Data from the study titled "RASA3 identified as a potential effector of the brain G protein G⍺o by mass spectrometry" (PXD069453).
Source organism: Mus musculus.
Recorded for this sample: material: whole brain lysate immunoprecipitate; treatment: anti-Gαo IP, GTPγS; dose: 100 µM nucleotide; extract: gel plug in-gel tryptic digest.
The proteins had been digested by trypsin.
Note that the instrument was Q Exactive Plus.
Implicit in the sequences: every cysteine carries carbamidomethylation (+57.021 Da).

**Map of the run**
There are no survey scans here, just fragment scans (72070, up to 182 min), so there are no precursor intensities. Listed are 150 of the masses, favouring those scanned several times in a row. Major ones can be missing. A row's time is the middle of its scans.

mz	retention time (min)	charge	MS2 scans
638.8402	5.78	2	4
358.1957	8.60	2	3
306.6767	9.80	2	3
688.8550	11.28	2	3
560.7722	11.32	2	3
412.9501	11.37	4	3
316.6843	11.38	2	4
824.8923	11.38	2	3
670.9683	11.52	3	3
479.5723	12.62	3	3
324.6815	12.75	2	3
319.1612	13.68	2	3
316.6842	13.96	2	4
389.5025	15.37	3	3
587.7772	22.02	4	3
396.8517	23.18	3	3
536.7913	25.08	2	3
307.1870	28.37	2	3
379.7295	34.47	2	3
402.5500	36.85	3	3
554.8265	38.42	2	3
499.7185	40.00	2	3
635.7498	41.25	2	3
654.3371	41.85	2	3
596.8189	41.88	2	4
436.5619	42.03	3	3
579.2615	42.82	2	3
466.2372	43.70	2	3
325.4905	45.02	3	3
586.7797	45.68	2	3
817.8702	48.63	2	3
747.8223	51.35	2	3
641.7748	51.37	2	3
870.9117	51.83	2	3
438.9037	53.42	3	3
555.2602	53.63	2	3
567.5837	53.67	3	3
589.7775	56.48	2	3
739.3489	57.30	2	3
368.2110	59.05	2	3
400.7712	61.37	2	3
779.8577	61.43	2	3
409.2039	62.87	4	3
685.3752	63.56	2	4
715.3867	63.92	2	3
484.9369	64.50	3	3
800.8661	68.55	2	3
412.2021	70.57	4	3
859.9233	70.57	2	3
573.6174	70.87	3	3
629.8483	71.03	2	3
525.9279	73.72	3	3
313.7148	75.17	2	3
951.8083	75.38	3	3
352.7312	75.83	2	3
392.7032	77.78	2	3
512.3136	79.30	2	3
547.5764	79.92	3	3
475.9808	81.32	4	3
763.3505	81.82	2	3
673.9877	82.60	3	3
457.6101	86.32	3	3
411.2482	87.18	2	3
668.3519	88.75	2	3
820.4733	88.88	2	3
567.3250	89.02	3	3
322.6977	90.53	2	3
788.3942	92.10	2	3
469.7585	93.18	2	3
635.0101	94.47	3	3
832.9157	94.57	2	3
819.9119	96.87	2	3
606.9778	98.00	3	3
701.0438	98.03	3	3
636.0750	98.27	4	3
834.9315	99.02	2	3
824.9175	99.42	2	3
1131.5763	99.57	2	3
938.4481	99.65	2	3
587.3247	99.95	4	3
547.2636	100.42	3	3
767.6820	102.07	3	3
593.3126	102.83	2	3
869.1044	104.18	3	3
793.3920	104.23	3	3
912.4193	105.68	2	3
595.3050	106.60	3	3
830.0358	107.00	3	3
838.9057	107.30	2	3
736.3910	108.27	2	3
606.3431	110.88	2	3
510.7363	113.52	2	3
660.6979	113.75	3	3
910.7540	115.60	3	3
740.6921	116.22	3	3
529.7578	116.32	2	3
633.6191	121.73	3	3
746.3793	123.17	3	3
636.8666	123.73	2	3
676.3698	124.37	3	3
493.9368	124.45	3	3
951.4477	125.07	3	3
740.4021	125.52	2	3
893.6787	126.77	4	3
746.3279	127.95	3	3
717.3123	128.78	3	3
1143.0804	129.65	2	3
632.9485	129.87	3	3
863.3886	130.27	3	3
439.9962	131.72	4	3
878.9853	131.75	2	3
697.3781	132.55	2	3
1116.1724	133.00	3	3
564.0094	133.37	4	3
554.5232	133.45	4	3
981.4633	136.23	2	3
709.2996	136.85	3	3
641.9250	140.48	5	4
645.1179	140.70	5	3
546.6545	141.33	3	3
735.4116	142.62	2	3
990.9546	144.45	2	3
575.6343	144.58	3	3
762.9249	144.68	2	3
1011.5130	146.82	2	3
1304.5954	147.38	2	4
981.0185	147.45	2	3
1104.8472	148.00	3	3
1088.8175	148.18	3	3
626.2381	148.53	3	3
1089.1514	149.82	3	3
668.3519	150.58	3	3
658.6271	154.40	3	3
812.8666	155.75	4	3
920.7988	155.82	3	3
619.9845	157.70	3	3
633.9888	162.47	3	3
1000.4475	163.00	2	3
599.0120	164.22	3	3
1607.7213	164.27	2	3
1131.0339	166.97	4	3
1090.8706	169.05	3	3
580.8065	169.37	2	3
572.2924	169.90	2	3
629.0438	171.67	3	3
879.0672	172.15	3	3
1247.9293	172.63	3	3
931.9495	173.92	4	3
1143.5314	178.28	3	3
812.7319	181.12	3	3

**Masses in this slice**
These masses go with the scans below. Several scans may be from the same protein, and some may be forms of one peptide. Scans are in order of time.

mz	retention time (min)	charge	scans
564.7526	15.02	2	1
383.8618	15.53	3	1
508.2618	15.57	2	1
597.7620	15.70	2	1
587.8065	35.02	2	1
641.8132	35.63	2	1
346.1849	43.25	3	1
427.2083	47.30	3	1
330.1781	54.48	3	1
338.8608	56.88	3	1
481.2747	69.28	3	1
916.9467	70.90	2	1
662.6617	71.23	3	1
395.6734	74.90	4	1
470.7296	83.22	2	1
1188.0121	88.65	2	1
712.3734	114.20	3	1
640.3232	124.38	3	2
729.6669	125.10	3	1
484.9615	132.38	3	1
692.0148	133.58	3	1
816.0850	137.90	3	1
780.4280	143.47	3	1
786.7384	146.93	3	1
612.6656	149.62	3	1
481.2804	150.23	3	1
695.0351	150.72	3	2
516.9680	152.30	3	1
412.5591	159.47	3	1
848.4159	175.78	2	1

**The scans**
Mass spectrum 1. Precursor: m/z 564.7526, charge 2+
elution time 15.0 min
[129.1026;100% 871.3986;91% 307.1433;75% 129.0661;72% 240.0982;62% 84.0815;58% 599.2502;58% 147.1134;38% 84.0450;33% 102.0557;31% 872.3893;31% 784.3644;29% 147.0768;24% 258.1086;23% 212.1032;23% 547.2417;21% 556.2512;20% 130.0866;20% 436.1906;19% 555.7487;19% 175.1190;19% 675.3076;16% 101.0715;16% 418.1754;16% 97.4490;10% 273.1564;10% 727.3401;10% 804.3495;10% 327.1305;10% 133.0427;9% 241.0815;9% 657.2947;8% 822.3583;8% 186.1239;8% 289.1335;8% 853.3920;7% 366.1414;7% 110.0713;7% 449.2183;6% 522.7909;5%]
Fragment ions:
  147.11 y1+ +K
  307.14 y2+ +C
  436.19 y3+ +E
  599.25 y4+ +Y
  727.34 y5+ +K
  784.36 y6+ +G
  871.40 y7+ +S
  258.11 b2+ +EQ
  822.36 b7+
  129.10 y1-H2O+
  130.09 y1-NH3+
  289.13 y2-H2O+
  418.18 y3-H2O+
  853.39 y7-H2O+
  240.10 b2-H2O+
  241.08 b2-NH3+
  327.13 b3-H2O+
  675.31 b6-H2O+
  804.35 b7-H2O+
  102.06 a1+
  555.75 precursor-H2O++
  186.12 internal GK
  273.16 internal SGK
  84.05 Imm-E-H2O
  84.08 Imm-K-NH3
  101.07 Imm-Q
  133.04 Imm-C(cam)
  556.25 precursor-H2O++ isotope
Plausible peptides:
1. EQSGKYECK, probability 99%
Source protein: Limbic system-associated membrane protein (Lsamp, Q8BLK3)

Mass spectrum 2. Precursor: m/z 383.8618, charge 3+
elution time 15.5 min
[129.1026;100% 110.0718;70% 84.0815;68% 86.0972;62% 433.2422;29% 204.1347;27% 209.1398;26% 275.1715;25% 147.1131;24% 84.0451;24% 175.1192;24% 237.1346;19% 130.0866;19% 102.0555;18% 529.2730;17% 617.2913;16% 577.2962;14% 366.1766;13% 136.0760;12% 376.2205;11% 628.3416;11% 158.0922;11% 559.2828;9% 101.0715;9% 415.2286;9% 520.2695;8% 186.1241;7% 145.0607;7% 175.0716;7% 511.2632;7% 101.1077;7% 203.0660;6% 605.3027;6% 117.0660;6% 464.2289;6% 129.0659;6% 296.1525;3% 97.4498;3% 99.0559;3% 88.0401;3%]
Fragment ions:
  147.11 y1+ +K
  204.13 y2+ +G
  275.17 y3+ +A
  376.22 y4+ +T
  433.24 y5+ +G
  520.27 y6+ +S
  577.30 y7+ +G
  129.10 y1-H2O+
  130.09 y1-NH3+
  186.12 y2-H2O+
  415.23 y5-H2O+
  559.28 y7-H2O+
  84.05 Imm-E-H2O
  84.08 Imm-K-NH3
  86.10 Imm-L/I
  88.04 Imm-D
  101.11 Imm-K
  102.06 Imm-E
Plausible peptides:
1. LKDSEGSGTAGK, probability 99%
Source protein: Intersectin-1 (Itsn1, Q9Z0R4)

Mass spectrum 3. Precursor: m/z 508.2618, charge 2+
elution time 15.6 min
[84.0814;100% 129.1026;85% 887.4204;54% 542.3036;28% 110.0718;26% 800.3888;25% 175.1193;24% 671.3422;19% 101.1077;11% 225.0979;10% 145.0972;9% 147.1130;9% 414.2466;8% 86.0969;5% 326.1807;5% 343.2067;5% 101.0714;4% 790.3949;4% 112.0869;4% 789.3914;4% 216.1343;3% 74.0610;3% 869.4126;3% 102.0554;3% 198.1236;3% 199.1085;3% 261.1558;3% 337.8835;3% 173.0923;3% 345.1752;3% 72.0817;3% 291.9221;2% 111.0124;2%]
Fragment ions:
  175.12 y1+ +R
  343.21 y3+ +PA
  414.25 y4+ +A
  542.30 y6+ +GA
  671.34 y7+ +E
  800.39 y8+ +E
  887.42 y9+ +S
  216.13 b2+ +KS
  345.18 b3+ +E
  326.18 y3-NH3+
  869.41 y9-H2O+
  198.12 b2-H2O+
  199.11 b2-NH3+
  101.11 a1+
  84.08 Imm-K-NH3
  102.06 Imm-E
  112.09 Imm-R-NH3
Plausible peptides:
1. KSEEGAAPAR, probability 99%
Source protein: Tyrosine-protein kinase ABL2 (Abl2, Q4JIM5)

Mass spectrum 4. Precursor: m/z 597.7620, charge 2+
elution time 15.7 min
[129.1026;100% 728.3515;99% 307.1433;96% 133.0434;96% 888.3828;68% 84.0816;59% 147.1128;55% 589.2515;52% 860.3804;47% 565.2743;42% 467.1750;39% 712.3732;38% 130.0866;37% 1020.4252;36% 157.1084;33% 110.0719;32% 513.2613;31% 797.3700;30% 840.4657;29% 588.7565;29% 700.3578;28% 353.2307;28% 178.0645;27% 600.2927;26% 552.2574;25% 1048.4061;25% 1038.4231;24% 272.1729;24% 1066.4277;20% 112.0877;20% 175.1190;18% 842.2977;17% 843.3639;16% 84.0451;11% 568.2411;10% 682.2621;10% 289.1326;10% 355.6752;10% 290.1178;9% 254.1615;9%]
Fragment ions:
  147.11 y1+ +K
  307.14 y2+ +C
  467.18 y3+ +C
  682.26 y5+ +SQ
  842.30 y6+ +C
  1038.42 y8+ +PV
  254.16 b2+ +RP
  353.23 b3+ +V
  513.26 b4+ +C
  600.29 b5+ +S
  728.35 b6+ +Q
  888.38 b7+ +C
  1048.41 b8+ +C
  129.10 y1-H2O+
  130.09 y1-NH3+
  289.13 y2-H2O+
  290.12 y2-NH3+
  355.68 b6-H2O++
  700.36 a6+
  1020.43 a8+
  588.76 precursor-H2O++
  589.25 precursor-NH3++
  84.05 Imm-Q-NH3
  84.08 Imm-K-NH3
  112.09 Imm-R-NH3
  133.04 Imm-C(cam)
Plausible peptides:
1. RPVCSQCCK, probability 99%
Source protein: Spire type actin nucleation factor 1 (Spire1, A0A5H1ZRL1)

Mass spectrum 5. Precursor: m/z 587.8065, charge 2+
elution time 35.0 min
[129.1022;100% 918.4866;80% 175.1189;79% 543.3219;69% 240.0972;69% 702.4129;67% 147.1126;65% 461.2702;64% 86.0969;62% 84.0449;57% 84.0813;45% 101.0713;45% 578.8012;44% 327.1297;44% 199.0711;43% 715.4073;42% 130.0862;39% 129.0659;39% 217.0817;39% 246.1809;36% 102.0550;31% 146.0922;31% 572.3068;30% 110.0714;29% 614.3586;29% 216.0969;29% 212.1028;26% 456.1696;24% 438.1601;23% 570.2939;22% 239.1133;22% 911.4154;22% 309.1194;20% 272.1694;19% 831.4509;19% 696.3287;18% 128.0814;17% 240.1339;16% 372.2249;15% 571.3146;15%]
Fragment ions:
  147.11 y1+ +K
  246.18 y2+ +V
  461.27 y4+ +SQ
  702.41 y6+ +LQ
  831.45 y7+ +E
  918.49 y8+ +S
  129.10 y1-H2O+
  130.09 y1-NH3+
  571.31 y5-H2O+
  572.31 y5-NH3+
  239.11 b2-H2O+
  240.10 b2-NH3+
  327.13 b3-NH3+
  456.17 b4-NH3+
  696.33 b6-H2O+
  911.42 b8-H2O+
  101.07 a1+
  578.80 precursor-H2O++
  199.07 internal SE-H2O
  216.10 internal QS
  217.08 internal SE
  84.04 Imm-E-H2O
  84.08 Imm-K-NH3
  86.10 Imm-L/I
  102.06 Imm-E
Plausible peptides:
1. QQSELQSQVK, probability 99%
Source protein: LIM zinc-binding domain-containing Nebulette (Nebl, Q9DC07)

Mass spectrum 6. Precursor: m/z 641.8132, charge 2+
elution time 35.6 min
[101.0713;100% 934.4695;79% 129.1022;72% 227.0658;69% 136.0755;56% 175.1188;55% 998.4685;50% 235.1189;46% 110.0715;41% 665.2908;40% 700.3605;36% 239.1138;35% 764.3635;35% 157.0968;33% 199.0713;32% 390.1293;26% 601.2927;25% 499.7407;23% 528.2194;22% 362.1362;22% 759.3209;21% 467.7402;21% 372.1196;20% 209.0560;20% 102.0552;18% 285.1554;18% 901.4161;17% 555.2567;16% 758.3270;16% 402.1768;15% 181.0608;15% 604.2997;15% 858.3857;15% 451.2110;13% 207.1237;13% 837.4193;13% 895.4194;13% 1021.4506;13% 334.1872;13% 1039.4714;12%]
Fragment ions:
  175.12 y1+ +R
  665.29 y5+
  764.36 y6+ +V
  901.42 y7+ +H
  451.21 y7++
  998.47 y8+ +P
  499.74 y8++
  157.10 b2+ +GV
  285.16 b3+ +Q
  601.29 y5-CH4SO+
  700.36 y6-CH4SO+
  837.42 y7-CH4SO+
  934.47 y8-CH4SO+
  467.74 y8-CH4SO++
  555.26 y9-NH3++
  604.30 y10-H2O++
  129.10 a2+
  334.19 internal PHV
  101.07 Imm-Q
  102.06 Imm-E
  110.07 Imm-H
Plausible peptides:
1. GVQPHVVEM(+15.99)DR, probability 99%
Source protein: LIM zinc-binding domain-containing Nebulette (Nebl, Q9DC07)

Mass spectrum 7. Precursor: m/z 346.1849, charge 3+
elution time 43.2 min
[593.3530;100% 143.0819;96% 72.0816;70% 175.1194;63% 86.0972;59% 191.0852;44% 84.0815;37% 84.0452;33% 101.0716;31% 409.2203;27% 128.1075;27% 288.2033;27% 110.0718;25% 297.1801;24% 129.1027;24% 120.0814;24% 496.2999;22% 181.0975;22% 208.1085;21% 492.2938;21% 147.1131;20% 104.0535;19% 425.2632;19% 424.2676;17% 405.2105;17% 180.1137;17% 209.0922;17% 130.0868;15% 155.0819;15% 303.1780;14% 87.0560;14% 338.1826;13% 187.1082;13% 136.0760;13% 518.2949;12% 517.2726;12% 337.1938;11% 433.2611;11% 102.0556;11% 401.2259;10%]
Fragment ions:
  175.12 y1+ +R
  288.20 y2+ +L
  425.26 y3+ +H
  496.30 y4+ +A
  593.35 y5+ +P
  297.18 y5++
  337.19 y6-NH3++
  401.23 y7-NH3++
  191.09 a2+
  84.05 Imm-Q-NH3
  86.10 Imm-L/I
  101.07 Imm-Q
  104.05 Imm-M
  110.07 Imm-H
Plausible peptides:
1. SMQPPAHLR, probability 99%
Source protein: LIM zinc-binding domain-containing Nebulette (Nebl, Q9DC07)

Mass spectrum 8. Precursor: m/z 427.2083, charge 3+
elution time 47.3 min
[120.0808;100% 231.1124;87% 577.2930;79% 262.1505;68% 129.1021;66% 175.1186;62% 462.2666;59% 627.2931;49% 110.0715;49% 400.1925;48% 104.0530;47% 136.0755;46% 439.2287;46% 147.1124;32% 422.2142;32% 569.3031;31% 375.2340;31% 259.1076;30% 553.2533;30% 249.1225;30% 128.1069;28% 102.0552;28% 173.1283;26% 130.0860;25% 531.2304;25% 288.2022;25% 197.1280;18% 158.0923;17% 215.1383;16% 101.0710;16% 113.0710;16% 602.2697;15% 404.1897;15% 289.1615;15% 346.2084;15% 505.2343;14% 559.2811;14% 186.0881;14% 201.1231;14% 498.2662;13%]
Fragment ions:
  147.11 y1+ +K
  346.21 y3+ +AQ
  400.19 b3+ +RQD
  531.23 b4+ +M
  602.27 b5+ +A
  129.10 y1-H2O+
  130.09 y1-NH3+
  553.25 y10-H2O++
  404.19 internal ANAF
  101.07 Imm-Q
  104.05 Imm-M
  120.08 Imm-F
Plausible peptides:
1. RQDMANAFAQK, probability 90%
Source protein: a variant or close relative of Engulfment and cell motility protein 2 (Elmo2, Q8BHL5)

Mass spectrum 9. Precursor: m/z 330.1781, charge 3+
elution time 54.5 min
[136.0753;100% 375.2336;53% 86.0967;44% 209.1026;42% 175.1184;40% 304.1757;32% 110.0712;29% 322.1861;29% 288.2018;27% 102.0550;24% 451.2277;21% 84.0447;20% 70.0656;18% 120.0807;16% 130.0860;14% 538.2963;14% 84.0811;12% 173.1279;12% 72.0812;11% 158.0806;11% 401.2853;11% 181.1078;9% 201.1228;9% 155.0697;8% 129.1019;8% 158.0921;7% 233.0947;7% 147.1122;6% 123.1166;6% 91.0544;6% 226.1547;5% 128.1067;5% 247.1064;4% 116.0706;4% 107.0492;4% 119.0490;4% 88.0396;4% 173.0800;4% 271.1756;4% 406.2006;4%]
Fragment ions:
  175.12 y1+ +R
  288.20 y2+ +L
  375.23 y3+ +S
  538.30 y4+ +Y
  209.10 b2+ +HA
  322.19 b3+ +L
  451.23 b4+ +E
  158.09 y1-NH3+
  271.18 y2-NH3+
  304.18 b3-H2O+
  181.11 a2+
  173.13 internal SL-CO
  201.12 internal SL
  84.04 Imm-E-H2O
  86.10 Imm-L/I
  102.06 Imm-E
  110.07 Imm-H
  136.08 Imm-Y
Plausible peptides:
1. HALEYSLR, probability 99%
Source protein: Limbic system-associated membrane protein (Lsamp, Q8BLK3)

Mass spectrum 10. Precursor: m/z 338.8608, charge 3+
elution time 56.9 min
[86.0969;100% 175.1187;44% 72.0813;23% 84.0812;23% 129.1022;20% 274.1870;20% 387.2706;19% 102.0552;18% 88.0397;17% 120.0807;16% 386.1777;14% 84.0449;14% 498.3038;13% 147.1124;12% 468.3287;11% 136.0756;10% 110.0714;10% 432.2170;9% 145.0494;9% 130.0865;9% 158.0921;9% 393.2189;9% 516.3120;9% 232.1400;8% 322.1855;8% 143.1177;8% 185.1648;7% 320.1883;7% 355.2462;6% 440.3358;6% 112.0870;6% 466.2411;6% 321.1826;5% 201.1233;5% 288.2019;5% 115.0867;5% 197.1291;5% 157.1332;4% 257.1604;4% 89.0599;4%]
Fragment ions:
  175.12 y1+ +R
  274.19 y2+ +V
  387.27 y3+ +L
  516.31 y4+ +E
  386.18 b3+ +DNR
  158.09 y1-NH3+
  257.16 y2-NH3+
  498.30 y4-H2O+
  88.04 a1+
  72.08 Imm-V
  84.04 Imm-E-H2O
  86.10 Imm-L/I
  102.06 Imm-E
  112.09 Imm-R-NH3
Plausible peptides:
1. DNRIELVR, probability 99%
Source protein: Cell adhesion molecule 2 (Cadm2, Q8BLQ9)

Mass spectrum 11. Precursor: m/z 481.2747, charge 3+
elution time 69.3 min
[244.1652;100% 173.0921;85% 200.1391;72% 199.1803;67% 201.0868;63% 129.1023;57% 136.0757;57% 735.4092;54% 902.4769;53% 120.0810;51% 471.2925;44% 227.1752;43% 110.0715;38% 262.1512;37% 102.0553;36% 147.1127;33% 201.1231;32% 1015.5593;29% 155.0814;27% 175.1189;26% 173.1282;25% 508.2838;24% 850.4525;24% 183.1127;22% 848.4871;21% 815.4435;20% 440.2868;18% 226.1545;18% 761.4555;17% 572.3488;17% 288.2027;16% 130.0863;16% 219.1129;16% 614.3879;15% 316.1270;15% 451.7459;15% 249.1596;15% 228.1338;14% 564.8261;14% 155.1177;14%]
Fragment ions:
  147.11 y1+ +K
  244.17 y2+ +P
  440.29 y4+ +PV
  815.44 y7+ +SCK
  902.48 y8+ +S
  451.75 y8++
  1015.56 y9+ +L
  508.28 y9++
  564.83 y10++ +L
  201.09 b2+ +AE
  129.10 y1-H2O+
  130.09 y1-NH3+
  226.15 y2-H2O+
  173.09 a2+
  102.06 Imm-E
Plausible peptides:
1. AEILLSSCKPVPK, probability 99%
Source protein: Nexilin (Nexn, A0A0G2JEX1)

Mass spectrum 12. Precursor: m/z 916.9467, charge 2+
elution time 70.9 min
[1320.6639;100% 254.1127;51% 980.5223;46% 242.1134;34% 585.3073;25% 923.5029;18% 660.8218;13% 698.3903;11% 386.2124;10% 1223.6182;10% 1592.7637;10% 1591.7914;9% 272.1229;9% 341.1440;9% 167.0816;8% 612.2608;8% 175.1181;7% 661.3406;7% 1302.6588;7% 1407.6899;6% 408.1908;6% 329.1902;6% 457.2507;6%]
Fragment ions:
  175.12 y1+ +R
  329.19 y3+ +GP
  386.21 y4+ +G
  457.25 y5+ +A
  585.31 y7+ +GA
  698.39 y8+ +L
  923.50 y10+ +PQ
  980.52 y11+ +G
  1223.62 y14+ +GGE
  1320.66 y15+ +P
  1407.69 y16+ +S
  1591.79 y18+ +PS
  242.11 b2+ +(+42.01)-AQ
  1302.66 y15-H2O+
  408.19 b4-H2O+
  254.11 internal PSS-H2O
  272.12 internal PSS
  341.14 internal PGGE
Plausible peptides:
1. (+42.01)-AQPSSPGGEGPQLGAAGGPR, probability 99%
Source protein: Spire type actin nucleation factor 1 (Spire1, A0A5H1ZRL1)

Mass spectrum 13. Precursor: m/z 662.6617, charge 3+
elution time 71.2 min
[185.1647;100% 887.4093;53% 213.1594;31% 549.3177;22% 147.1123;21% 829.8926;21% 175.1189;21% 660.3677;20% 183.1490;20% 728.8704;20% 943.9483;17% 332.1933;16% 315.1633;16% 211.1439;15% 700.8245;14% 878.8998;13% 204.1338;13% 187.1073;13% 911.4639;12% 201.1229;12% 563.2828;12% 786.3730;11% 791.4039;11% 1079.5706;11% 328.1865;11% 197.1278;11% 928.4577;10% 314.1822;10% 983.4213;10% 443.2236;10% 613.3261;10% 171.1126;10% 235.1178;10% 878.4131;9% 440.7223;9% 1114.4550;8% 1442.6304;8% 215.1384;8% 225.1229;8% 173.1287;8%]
Fragment ions:
  147.11 y1+ +K
  204.13 y2+ +G
  332.19 y3+ +Q
  660.37 y6+ +SLQ
  791.40 y7+ +M
  928.46 y8+ +H
  728.87 y13++
  786.37 y14++ +D
  829.89 y15++ +S
  887.41 y16++ +D
  943.95 y17++ +L
  213.16 b2+ +VL
  328.19 b3+ +D
  187.11 y2-NH3+
  314.18 y3-H2O+
  315.16 y3-NH3+
  443.22 y4-NH3+
  878.41 y16-H2O++
  878.90 y16-NH3++
  185.16 a2+
  173.13 internal SL-CO
  201.12 internal SL
Plausible peptides:
1. VLDSDGSDRLHMSLQQGK, probability 99%
Source protein: BAR/IMD domain-containing adapter protein 2 (Baiap2, Q8BKX1)

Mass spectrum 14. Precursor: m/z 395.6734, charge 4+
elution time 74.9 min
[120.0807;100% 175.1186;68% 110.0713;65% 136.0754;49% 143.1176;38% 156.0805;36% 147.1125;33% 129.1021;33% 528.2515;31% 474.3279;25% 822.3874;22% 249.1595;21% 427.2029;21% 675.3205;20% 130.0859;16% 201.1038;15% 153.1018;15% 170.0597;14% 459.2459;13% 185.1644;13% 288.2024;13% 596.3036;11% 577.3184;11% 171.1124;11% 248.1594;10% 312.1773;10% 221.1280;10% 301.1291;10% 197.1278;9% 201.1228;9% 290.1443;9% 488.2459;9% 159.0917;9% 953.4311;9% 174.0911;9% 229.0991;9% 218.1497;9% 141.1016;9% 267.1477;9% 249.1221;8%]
Fragment ions:
  175.12 y1+ +R
  290.14 y2+ +D
  427.20 y3+ +H
  528.25 y4+ +T
  675.32 y5+ +F
  822.39 y6+ +F
  953.43 y7+ +M
  201.10 internal PM-CO
  221.13 internal FT-CO
  229.10 internal PM
  249.12 internal FT
  301.13 internal YH
  110.07 Imm-H
  120.08 Imm-F
  136.08 Imm-Y
Plausible peptides:
1. NDYHPMFFTHDR, probability 99%
Source protein: Engulfment and cell motility protein 2 (Elmo2, Q8BHL5)

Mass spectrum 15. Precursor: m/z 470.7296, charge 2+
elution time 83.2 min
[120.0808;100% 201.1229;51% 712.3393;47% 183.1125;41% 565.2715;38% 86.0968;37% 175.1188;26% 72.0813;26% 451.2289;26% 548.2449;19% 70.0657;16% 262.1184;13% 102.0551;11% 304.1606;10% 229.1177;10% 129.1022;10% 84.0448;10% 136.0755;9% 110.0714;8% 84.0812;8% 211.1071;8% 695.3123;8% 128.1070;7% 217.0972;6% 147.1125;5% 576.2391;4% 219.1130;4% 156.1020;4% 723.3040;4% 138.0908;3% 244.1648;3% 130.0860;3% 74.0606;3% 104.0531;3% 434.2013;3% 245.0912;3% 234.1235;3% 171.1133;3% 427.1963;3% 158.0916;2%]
Fragment ions:
  175.12 y1+ +R
  304.16 y2+ +E
  451.23 y3+ +F
  565.27 y4+ +N
  712.34 y5+ +F
  229.12 b2+ +EV
  158.09 y1-NH3+
  434.20 y3-NH3+
  548.24 y4-NH3+
  695.31 y5-NH3+
  211.11 b2-H2O+
  102.06 a1+
  201.12 a2+
  234.12 internal FN-CO
  262.12 internal FN
  72.08 Imm-V
  84.04 Imm-E-H2O
  120.08 Imm-F
Plausible peptides:
1. EVFNFER, probability 99%
Source protein: Leucine-rich repeat-containing protein 7 (Lrrc7, Q80TE7)

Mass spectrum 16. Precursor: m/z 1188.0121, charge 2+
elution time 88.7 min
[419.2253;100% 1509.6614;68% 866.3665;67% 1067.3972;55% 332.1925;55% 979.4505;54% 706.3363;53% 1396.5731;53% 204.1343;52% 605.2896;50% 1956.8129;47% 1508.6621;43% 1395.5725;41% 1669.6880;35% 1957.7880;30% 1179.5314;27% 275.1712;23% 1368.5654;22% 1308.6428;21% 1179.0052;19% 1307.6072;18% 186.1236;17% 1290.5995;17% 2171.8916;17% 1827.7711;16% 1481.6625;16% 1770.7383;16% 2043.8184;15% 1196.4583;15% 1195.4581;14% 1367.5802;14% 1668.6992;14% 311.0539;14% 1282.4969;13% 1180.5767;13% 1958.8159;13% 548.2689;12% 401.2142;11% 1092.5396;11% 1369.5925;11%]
Fragment ions:
  204.13 y2+ +GK
  275.17 y3+ +A
  332.19 y4+ +G
  419.23 y5+ +S
  548.27 y6+ +E
  605.29 y7+ +G
  1770.74 b14+
  1827.77 b15+ +G
  1956.81 b16+ +E
  2043.82 b17+ +S
  2171.89 b19+ +GA
  186.12 y2-H2O+
  401.21 y5-H2O+
  1481.66 y14-H2O+
  1179.01 precursor-H2O++
Plausible peptides:
1. NMLIDCENQCVIIS(+79.97)GESGAGK, probability 70%
2. something unlisted, probability 30%
Source protein: Unconventional myosin-If (Myo1f, P70248), if the peptide is right

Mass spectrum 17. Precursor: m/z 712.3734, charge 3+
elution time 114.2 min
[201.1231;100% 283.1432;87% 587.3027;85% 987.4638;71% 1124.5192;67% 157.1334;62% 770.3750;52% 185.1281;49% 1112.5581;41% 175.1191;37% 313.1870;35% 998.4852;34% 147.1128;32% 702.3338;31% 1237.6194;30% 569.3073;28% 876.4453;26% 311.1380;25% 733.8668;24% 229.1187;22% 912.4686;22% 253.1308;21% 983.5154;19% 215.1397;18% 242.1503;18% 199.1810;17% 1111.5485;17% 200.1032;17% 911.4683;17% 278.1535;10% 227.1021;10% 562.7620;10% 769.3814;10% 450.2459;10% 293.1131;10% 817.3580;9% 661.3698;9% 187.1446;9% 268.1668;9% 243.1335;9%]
Fragment ions:
  175.12 y1+ +R
  450.25 y3+ +FQ
  587.30 y4+ +H
  702.33 y5+ +D
  817.36 y6+ +D
  987.46 y8+ +GI
  1124.52 y9+ +H
  562.76 y9++
  1237.62 y10+ +L
  733.87 y12++ +TQ
  769.38 y13++ +A
  876.45 y15++ +TL
  185.13 b2+ +AL
  313.19 b3+ +Q
  157.13 a2+
  187.14 internal TL-CO
  200.10 internal QA
  201.12 internal ID-CO
  215.14 internal TL
  229.12 internal ID
  242.15 internal LQ
Plausible peptides:
1. ALQATLATQLHGIDDHFQR, probability 99%
Source protein: Glypican-1 (Gpc1, Q9QZF2)

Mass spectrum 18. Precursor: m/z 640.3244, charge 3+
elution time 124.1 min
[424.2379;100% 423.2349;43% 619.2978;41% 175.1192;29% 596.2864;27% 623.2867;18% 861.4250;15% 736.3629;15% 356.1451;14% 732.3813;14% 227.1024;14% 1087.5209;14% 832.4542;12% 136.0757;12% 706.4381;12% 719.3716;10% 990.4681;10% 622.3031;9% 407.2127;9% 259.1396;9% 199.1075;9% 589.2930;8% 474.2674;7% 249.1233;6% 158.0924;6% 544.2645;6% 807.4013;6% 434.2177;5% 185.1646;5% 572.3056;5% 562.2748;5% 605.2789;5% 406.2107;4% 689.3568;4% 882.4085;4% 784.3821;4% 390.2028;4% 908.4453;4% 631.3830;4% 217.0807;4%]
Fragment ions:
  175.12 y1+ +R
  434.22 y3+ +MQ
  562.27 y4+ +Q
  619.30 y5+ +G
  732.38 y6+ +I
  861.43 y7+ +E
  990.47 y8+ +E
  1087.52 y9+ +P
  544.26 y9++
  572.31 b5+
  719.37 b6+ +F
  832.45 b7+ +L
  158.09 y1-NH3+
  356.15 internal PEE
  390.20 internal LEF
Plausible peptides:
1. SNKLEFLPEEIGQMQR, probability 90%
Source protein: Leucine-rich repeat-containing protein 7 (Lrrc7, Q80TE7)
Probably mixed in: KDDPLTNLNTAFDVAER/3 at m/z 640.32, with y4+ 474.27, y5+ 589.29, y6+ 736.36, b7+ 784.38, y7+ 807.40, y8+ 908.45

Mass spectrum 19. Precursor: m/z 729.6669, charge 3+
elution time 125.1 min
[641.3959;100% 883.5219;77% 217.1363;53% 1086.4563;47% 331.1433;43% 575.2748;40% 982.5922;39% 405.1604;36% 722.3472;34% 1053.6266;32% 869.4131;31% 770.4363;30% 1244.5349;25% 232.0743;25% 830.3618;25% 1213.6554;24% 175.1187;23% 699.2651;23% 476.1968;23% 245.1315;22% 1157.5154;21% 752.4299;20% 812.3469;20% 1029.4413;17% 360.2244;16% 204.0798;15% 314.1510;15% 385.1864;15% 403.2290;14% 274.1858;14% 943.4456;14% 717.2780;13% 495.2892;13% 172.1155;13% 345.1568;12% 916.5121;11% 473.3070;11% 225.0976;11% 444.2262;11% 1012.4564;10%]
Fragment ions:
  175.12 y1+ +R
  274.19 y2+ +V
  403.23 y3+ +E
  575.27 y5+ +GD
  722.35 y6+ +F
  869.41 y7+ +F
  1029.44 y8+ +C
  1086.46 y9+ +G
  1244.53 y11+ +SA
  225.10 b2+ +SH
  717.28 b8+
  830.36 b9+ +L
  943.45 b10+ +L
  699.27 b8-H2O+
  812.35 b9-H2O+
Plausible peptides:
1. SHSGSSSSLLSAGCFFGDEVR, probability 99%
Source protein: Tectonin beta-propeller repeat-containing protein 1 (Tecpr1, Q80VP0)

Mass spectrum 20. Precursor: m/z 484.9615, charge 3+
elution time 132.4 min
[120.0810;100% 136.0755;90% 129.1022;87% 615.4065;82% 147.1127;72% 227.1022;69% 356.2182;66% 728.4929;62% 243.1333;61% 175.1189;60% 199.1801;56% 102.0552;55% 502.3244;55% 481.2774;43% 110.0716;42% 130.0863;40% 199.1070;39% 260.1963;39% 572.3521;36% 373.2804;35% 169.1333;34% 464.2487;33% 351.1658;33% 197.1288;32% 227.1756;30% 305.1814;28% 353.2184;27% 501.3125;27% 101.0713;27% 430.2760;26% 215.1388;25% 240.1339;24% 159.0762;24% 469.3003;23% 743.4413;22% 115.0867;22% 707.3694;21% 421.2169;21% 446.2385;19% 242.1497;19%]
Fragment ions:
  147.11 y1+ +K
  260.20 y2+ +I
  373.28 y3+ +L
  502.32 y4+ +E
  615.41 y5+ +L
  728.49 y6+ +I
  129.10 y1-H2O+
  130.09 y1-NH3+
  240.13 b2-H2O+
  353.22 b3-H2O+
  481.28 b4-H2O+
  707.37 b6-H2O+
  102.06 a1+
  356.22 internal EIL
  469.30 internal ILEL
  101.07 Imm-Q
Plausible peptides:
1. EKIQPEILELIK, probability 99%
Source protein: Engulfment and cell motility protein 2 (Elmo2, Q8BHL5) (or a close relative)

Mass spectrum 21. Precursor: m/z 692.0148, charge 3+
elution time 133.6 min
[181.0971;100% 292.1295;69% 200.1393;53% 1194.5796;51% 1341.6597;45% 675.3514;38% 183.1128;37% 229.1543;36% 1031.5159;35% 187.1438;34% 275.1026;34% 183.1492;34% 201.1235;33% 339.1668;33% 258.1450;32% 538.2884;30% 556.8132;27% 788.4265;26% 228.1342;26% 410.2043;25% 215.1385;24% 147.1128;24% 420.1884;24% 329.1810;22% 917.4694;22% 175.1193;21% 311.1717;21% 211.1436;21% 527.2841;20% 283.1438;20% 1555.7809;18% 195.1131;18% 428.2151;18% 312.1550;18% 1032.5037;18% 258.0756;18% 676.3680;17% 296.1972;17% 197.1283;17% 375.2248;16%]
Fragment ions:
  147.11 y1+ +K
  375.22 y3+ +VE
  538.29 y4+ +Y
  675.35 y5+ +H
  788.43 y6+ +L
  917.47 y7+ +E
  1031.52 y8+ +N
  1194.58 y9+ +Y
  1341.66 y10+ +F
  1555.78 y12+ +TL
  292.13 b2+ +YQ
  420.19 b3+ +Q
  258.15 y2-H2O+
  275.10 b2-NH3+
  311.17 internal QVT-H2O
  329.18 internal QVT
Plausible peptides:
1. YQQVTLFYNELHYVEK, probability 99%
Source protein: Formin-like protein 2 (Fmnl2, A2APV2)

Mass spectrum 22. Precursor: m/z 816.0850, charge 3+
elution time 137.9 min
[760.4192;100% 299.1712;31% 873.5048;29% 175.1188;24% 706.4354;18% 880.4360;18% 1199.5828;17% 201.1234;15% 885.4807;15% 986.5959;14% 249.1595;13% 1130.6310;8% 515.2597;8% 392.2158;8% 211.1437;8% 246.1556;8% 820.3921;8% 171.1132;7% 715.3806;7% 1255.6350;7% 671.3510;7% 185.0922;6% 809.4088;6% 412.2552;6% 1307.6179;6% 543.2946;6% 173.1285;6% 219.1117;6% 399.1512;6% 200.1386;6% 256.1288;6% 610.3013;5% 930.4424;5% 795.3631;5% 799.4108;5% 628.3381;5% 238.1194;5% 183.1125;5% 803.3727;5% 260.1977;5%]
Fragment ions:
  392.22 y4+
  760.42 y8+
  873.50 y9+ +L
  986.60 y10+ +I
  1130.63 y12+ +GS
  171.11 b2+ +AV
  299.17 b3+ +Q
  412.26 b4+ +L
  543.29 b5+ +M
  671.35 b6+ +Q
  799.41 b7+ +Q
  930.44 b8+ +M
  173.13 internal SI-CO
  183.11 internal SI-H2O
  185.09 internal PS
  201.12 internal SI
  211.14 internal LP
  238.12 internal PSA-H2O
  256.13 internal PSA
Plausible peptides:
1. AVQLMQQMANSNGSILPSALSASK, probability 99%
Source protein: BAR/IMD domain-containing adapter protein 2 (Baiap2, Q8BKX1)

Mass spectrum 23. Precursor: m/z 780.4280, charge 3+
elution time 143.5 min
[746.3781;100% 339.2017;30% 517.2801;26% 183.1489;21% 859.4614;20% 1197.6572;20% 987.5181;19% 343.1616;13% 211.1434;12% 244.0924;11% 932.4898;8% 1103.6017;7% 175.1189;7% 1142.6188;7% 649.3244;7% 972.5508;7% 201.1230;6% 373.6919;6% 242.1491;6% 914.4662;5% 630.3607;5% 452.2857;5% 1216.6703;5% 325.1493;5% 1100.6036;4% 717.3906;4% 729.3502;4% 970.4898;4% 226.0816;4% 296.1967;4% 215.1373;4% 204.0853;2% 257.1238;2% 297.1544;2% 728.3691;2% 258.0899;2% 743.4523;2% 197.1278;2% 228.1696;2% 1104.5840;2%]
Fragment ions:
  175.12 y1+ +R
  649.32 y6+
  746.38 y7+ +P
  373.69 y7++
  859.46 y8+ +I
  987.52 y9+ +Q
  1100.60 y10+ +I
  1197.66 y11+ +P
  201.12 b2+ +VT
  717.39 b6+
  932.49 b8+ +QS
  1142.62 b10+ +PL
  728.37 y7-H2O+
  729.35 y7-NH3+
  970.49 y9-NH3+
  296.20 b3-H2O+
  914.47 b8-H2O+
  183.15 internal PL-CO
  197.13 internal TI-H2O
  211.14 internal PL
  215.14 internal TI
  242.15 internal IQ
  257.12 internal QQ
  339.20 internal PIQ
  452.29 internal LPIQ
Plausible peptides:
1. VTIQQFQSPLPIQIPSSQATR, probability 99%
Source protein: Leucine-rich repeat-containing protein 7 (Lrrc7, Q80TE7)
Probably mixed in: ENVIMTQILPCIK/2 at m/z 779.92, with b2+ 244.09, b3+ 343.16, y4+ 517.28, y5+ 630.36, y6+ 743.45, y8+ 972.55, y10+ 1216.67

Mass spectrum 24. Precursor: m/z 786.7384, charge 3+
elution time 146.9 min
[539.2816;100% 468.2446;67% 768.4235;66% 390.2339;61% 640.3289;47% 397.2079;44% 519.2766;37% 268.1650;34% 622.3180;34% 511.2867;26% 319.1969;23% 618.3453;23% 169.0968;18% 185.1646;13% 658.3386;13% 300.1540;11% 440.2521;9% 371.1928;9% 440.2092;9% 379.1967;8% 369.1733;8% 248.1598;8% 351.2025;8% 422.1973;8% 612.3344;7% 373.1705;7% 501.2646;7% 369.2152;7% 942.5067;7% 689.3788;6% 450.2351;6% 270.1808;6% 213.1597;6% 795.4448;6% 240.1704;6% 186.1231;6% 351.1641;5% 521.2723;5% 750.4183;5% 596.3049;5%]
Fragment ions:
  351.20 y3+ +FGK
  169.10 b2+ +AP
  468.24 b5+ +ADL
  539.28 b6+ +A
  640.33 b13++
  186.12 y2-H2O+
  450.24 b5-H2O+
  521.27 b6-H2O+
  440.25 a5+
  511.29 a6+
  300.15 internal ADL
  371.19 internal ADLA
  397.21 internal PADL
Plausible peptides:
1. APADLASEGPKLEDPPAPHLFGK isolated at M+1, probability 35%
2. something unlisted, probability 65%
Source protein: Leucine zipper putative tumor suppressor 3 (Lzts3, A2AHG0), if the peptide is right

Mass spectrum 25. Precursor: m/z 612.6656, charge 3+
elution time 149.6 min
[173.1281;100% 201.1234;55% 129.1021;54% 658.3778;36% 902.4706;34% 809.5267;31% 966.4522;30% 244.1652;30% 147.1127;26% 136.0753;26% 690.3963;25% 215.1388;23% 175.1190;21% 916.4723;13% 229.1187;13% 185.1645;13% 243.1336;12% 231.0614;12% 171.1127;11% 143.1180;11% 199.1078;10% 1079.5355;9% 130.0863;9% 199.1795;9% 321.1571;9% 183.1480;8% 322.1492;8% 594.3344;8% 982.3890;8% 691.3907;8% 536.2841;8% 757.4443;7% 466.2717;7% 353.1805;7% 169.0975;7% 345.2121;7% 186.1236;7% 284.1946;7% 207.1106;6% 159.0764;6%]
Fragment ions:
  147.11 y1+ +K
  244.17 y2+ +P
  345.21 y3+ +T
  658.38 y6+ +AEI
  757.44 y7+ +V
  171.11 b2+ +GL
  536.28 b5+ +EHV
  966.45 b9+
  1079.54 b10+ +L
  129.10 y1-H2O+
  130.09 y1-NH3+
  143.12 a2+
  284.19 internal LVA
Plausible peptides:
1. GLEHVTVDDLVAEITPK, probability 98%
Source protein: Transcription and mRNA export factor ENY2 (Eny2, Q9JIX0)

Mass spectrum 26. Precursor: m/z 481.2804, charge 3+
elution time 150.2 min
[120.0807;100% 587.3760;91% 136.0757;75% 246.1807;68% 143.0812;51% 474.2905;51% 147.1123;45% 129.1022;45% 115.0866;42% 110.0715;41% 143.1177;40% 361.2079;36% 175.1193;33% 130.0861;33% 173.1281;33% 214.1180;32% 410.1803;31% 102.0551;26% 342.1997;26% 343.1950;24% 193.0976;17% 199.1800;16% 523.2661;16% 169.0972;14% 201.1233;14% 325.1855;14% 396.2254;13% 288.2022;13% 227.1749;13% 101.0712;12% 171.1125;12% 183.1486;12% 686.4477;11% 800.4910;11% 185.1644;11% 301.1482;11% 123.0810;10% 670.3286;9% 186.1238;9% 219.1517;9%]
Fragment ions:
  147.11 y1+ +K
  246.18 y2+ +V
  361.21 y3+ +D
  474.29 y4+ +L
  587.38 y5+ +L
  686.45 y6+ +V
  800.49 y7+ +N
  143.08 b2+ +AA
  214.12 b3+ +A
  129.10 y1-H2O+
  130.09 y1-NH3+
  343.20 y3-H2O+
  115.09 a2+
  186.12 a3+
  143.12 internal AV-CO
  171.11 internal AV
  173.13 internal SL-CO
  199.18 internal LL-CO
  201.12 internal SL
  227.17 internal LL
  342.20 internal LLD
  102.06 Imm-E
Plausible peptides:
1. AAAVSLENVLLDVK, probability 99%
Source protein: Formin-like protein 2 (Fmnl2, A2APV2) (or a close relative)

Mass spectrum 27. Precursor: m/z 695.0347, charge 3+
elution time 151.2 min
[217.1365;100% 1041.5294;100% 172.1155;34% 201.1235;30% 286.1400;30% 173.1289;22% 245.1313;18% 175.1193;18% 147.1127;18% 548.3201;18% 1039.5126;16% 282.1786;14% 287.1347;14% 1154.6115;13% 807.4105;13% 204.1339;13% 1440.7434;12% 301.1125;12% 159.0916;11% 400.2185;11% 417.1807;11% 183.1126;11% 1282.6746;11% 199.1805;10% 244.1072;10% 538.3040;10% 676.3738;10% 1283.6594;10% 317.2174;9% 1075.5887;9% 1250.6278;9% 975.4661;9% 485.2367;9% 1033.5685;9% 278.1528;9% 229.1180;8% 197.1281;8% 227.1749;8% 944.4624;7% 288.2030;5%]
Fragment ions:
  175.12 y1+ +R
  288.20 y2+ +I
  548.32 y4+ +PY
  676.37 y5+ +Q
  807.41 y6+ +M
  1041.53 y8+ +PH
  1154.61 y9+ +L
  1282.67 y10+ +Q
  1440.74 y12+ +SA
  245.13 b2+ +MI
  417.18 b4+ +GD
  217.14 a2+
  173.13 internal LS-CO
  183.11 internal LS-H2O
  199.18 internal IL-CO
  201.12 internal LS
  227.17 internal IL
  229.12 internal DI
  286.14 internal IGD
  287.13 internal SAQ
  400.22 internal LSAQ
Plausible peptides:
1. MIGDILSAQLPHMQPYIR, probability 99%
Source protein: Intersectin-1 (Itsn1, Q9Z0R4)

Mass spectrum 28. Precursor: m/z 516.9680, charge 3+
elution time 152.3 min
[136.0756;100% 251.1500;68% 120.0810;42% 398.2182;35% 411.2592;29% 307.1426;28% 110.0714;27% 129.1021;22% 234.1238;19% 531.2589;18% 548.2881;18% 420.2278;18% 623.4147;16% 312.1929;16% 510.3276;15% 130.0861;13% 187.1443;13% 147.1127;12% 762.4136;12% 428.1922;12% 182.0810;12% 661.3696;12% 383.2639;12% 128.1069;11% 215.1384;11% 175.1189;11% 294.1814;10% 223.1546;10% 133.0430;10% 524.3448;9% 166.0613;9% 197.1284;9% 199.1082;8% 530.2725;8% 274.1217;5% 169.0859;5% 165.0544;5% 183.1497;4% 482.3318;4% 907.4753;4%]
Fragment ions:
  147.11 y1+ +K
  307.14 y2+ +C
  420.23 y3+ +I
  548.29 y4+ +Q
  661.37 y5+ +L
  762.41 y6+ +T
  197.13 b2+ +VP
  411.26 b4+ +TL
  510.33 b5+ +V
  623.41 b6+ +L
  129.10 y1-H2O+
  130.09 y1-NH3+
  530.27 y4-H2O+
  531.26 y4-NH3+
  907.48 y7-H2O+
  383.26 a4+
  482.33 a5+
  187.14 internal TL-CO
  199.11 internal PT
  215.14 internal TL
  274.12 internal IC
  294.18 internal PTL-H2O
  312.19 internal PTL
  524.34 internal PTLVL
  133.04 Imm-C(cam)
  136.08 Imm-Y
Plausible peptides:
1. VPTLVLYTLQICK isolated at M+1, probability 99%
Source protein: Protein-tyrosine kinase 2-beta (Ptk2b, Q9QVP9)

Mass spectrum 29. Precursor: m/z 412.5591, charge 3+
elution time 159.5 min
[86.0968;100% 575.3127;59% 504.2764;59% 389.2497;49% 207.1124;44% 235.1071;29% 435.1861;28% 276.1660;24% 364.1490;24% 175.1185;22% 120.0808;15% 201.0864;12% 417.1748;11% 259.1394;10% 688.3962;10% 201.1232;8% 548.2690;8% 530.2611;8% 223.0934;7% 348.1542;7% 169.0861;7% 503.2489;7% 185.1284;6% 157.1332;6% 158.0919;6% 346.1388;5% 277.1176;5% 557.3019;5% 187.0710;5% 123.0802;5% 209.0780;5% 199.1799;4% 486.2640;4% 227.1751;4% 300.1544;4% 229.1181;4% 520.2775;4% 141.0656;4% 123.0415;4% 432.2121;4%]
Fragment ions:
  175.12 y1+ +R
  276.17 y2+ +T
  389.25 y3+ +L
  504.28 y4+ +D
  575.31 y5+ +A
  688.40 y6+ +L
  235.11 b2+ +SF
  364.15 b3+ +E
  435.19 b4+ +A
  548.27 b5+ +L
  158.09 y1-NH3+
  259.14 y2-NH3+
  486.26 y4-H2O+
  557.30 y5-H2O+
  346.14 b3-H2O+
  417.17 b4-H2O+
  530.26 b5-H2O+
  207.11 a2+
  520.28 a5+
  157.13 internal AL-CO
  185.13 internal AL
  187.07 internal AD
  199.18 internal LL-CO
  201.09 internal EA
  201.12 internal DL-CO
  227.18 internal LL
  229.12 internal DL
  277.12 internal FE
  300.15 internal LAD
  348.15 internal FEA
  86.10 Imm-L/I
  120.08 Imm-F
Plausible peptides:
1. SFEALLADLTR, probability 99%
Source protein: Serine/threonine-protein kinase DCLK1 (Dclk1, Q9JLM8)

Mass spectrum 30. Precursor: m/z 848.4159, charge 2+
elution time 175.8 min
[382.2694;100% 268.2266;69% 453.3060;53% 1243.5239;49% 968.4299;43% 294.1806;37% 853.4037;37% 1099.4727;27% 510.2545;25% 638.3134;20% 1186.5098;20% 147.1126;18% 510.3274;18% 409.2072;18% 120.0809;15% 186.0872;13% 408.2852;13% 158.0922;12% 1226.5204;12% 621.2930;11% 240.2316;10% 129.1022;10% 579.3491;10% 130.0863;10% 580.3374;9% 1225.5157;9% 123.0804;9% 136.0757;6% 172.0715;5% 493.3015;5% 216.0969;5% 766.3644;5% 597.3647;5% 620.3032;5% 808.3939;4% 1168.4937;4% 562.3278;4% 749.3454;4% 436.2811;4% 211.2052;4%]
Fragment ions:
  147.11 y1+ +K
  294.18 y2+ +F
  409.21 y3+ +D
  510.25 y4+ +T
  638.31 y5+ +Q
  766.36 y6+ +Q
  853.40 y7+ +S
  968.43 y8+ +D
  1099.47 y9+ +M
  1186.51 y10+ +S
  1243.52 y11+ +G
  268.23 b1+ +(+210.20)-G
  382.27 b2+ +N
  453.31 b3+ +A
  510.33 b4+ +G
  597.36 b5+ +S
  129.10 y1-H2O+
  130.09 y1-NH3+
  620.30 y5-H2O+
  621.29 y5-NH3+
  749.35 y6-NH3+
  1168.49 y10-H2O+
  1225.52 y11-H2O+
  436.28 b3-NH3+
  493.30 b4-NH3+
  579.35 b5-H2O+
  580.34 b5-NH3+
  240.23 a1+
  158.09 internal NA-CO
  186.09 internal NA
  216.10 internal SQ
  120.08 Imm-F
  1226.52 y11-H2O+ isotope
Plausible peptides:
1. (+210.20)-GNAGSMDSQQTDFK, probability 90%
Source protein: Formin-like protein 2 (Fmnl2, A2APV2)

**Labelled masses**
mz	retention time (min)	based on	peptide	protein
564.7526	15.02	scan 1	EQSGKYECK	Lsamp
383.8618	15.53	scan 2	LKDSEGSGTAGK	Itsn1
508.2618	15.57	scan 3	KSEEGAAPAR	Abl2
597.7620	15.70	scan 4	RPVCSQCCK	Spire1
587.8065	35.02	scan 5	QQSELQSQVK	Nebl
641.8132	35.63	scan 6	GVQPHVVEM(+15.99)DR	Nebl
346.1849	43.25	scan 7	SMQPPAHLR	Nebl
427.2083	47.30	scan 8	RQDMANAFAQK	a variant or close relative of Elmo2
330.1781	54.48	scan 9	HALEYSLR	Lsamp
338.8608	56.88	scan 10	DNRIELVR	Cadm2
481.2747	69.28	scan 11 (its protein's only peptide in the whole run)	AEILLSSCKPVPK	Nexn (rests on one peptide)
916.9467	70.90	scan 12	(+42.01)-AQPSSPGGEGPQLGAAGGPR	Spire1
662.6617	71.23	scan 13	VLDSDGSDRLHMSLQQGK	Baiap2
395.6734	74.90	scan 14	NDYHPMFFTHDR	Elmo2
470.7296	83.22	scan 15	EVFNFER	Lrrc7
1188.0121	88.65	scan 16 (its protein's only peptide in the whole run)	NMLIDCENQCVIIS(+79.97)GESGAGK (uncertain)	Myo1f, if the peptide is right (rests on one peptide)
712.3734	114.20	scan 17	ALQATLATQLHGIDDHFQR	Gpc1
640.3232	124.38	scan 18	SNKLEFLPEEIGQMQR	Lrrc7
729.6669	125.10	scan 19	SHSGSSSSLLSAGCFFGDEVR	Tecpr1
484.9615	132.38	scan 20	EKIQPEILELIK	Elmo2 (or a close relative)
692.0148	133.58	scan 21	YQQVTLFYNELHYVEK	Fmnl2
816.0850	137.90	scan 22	AVQLMQQMANSNGSILPSALSASK	Baiap2
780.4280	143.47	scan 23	VTIQQFQSPLPIQIPSSQATR	Lrrc7
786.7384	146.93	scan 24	APADLASEGPKLEDPPAPHLFGK isolated at M+1 (only a guess)	Lzts3, if the peptide is right
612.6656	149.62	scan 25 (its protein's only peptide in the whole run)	GLEHVTVDDLVAEITPK	Eny2 (rests on one peptide)
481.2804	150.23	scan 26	AAAVSLENVLLDVK	Fmnl2 (or a close relative)
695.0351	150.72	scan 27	MIGDILSAQLPHMQPYIR	Itsn1
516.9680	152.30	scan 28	VPTLVLYTLQICK isolated at M+1	Ptk2b
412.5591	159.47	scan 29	SFEALLADLTR	Dclk1
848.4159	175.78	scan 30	(+210.20)-GNAGSMDSQQTDFK	Fmnl2

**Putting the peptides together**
- Scans 1 and 9: 2 peptides of Limbic system-associated membrane protein (Lsamp, Q8BLK3). These scans cover residues 90-97 and 190-198 of its 341 residues.
- Scans 2 and 27: 2 peptides of Intersectin-1 (Itsn1, Q9Z0R4). These scans cover residues 1050-1061 and 1307-1324 of its 1714 residues.
- Scans 4 and 12: 2 peptides of Spire type actin nucleation factor 1 (Spire1, A0A5H1ZRL1). These scans cover residues 2-21 and 603-611 of its 743 residues.
- Scans 5, 6 and 7: 3 peptides of LIM zinc-binding domain-containing Nebulette (Nebl, Q9DC07). These scans cover residues 76-85, 160-170 and 205-213 of its 270 residues.
- Scans 8, 14 and 20: 3 peptides of Engulfment and cell motility protein 2 (Elmo2, Q8BHL5) or of its close relatives.
- Scans 13 and 22: 2 peptides of BAR/IMD domain-containing adapter protein 2 (Baiap2, Q8BKX1). These scans cover residues 240-263 and 435-452 of its 535 residues.
- Scans 15, 18 and 23: 3 peptides of Leucine-rich repeat-containing protein 7 (Lrrc7, Q80TE7). These scans cover residues 40-46, 354-369 and 1356-1376 of its 1490 residues.
- Scans 21, 26 and 30: 3 peptides of Formin-like protein 2 (Fmnl2, A2APV2). These scans cover residues 2-15 and 874-903 of its 1086 residues. 1 of the peptides could also come from a close relative.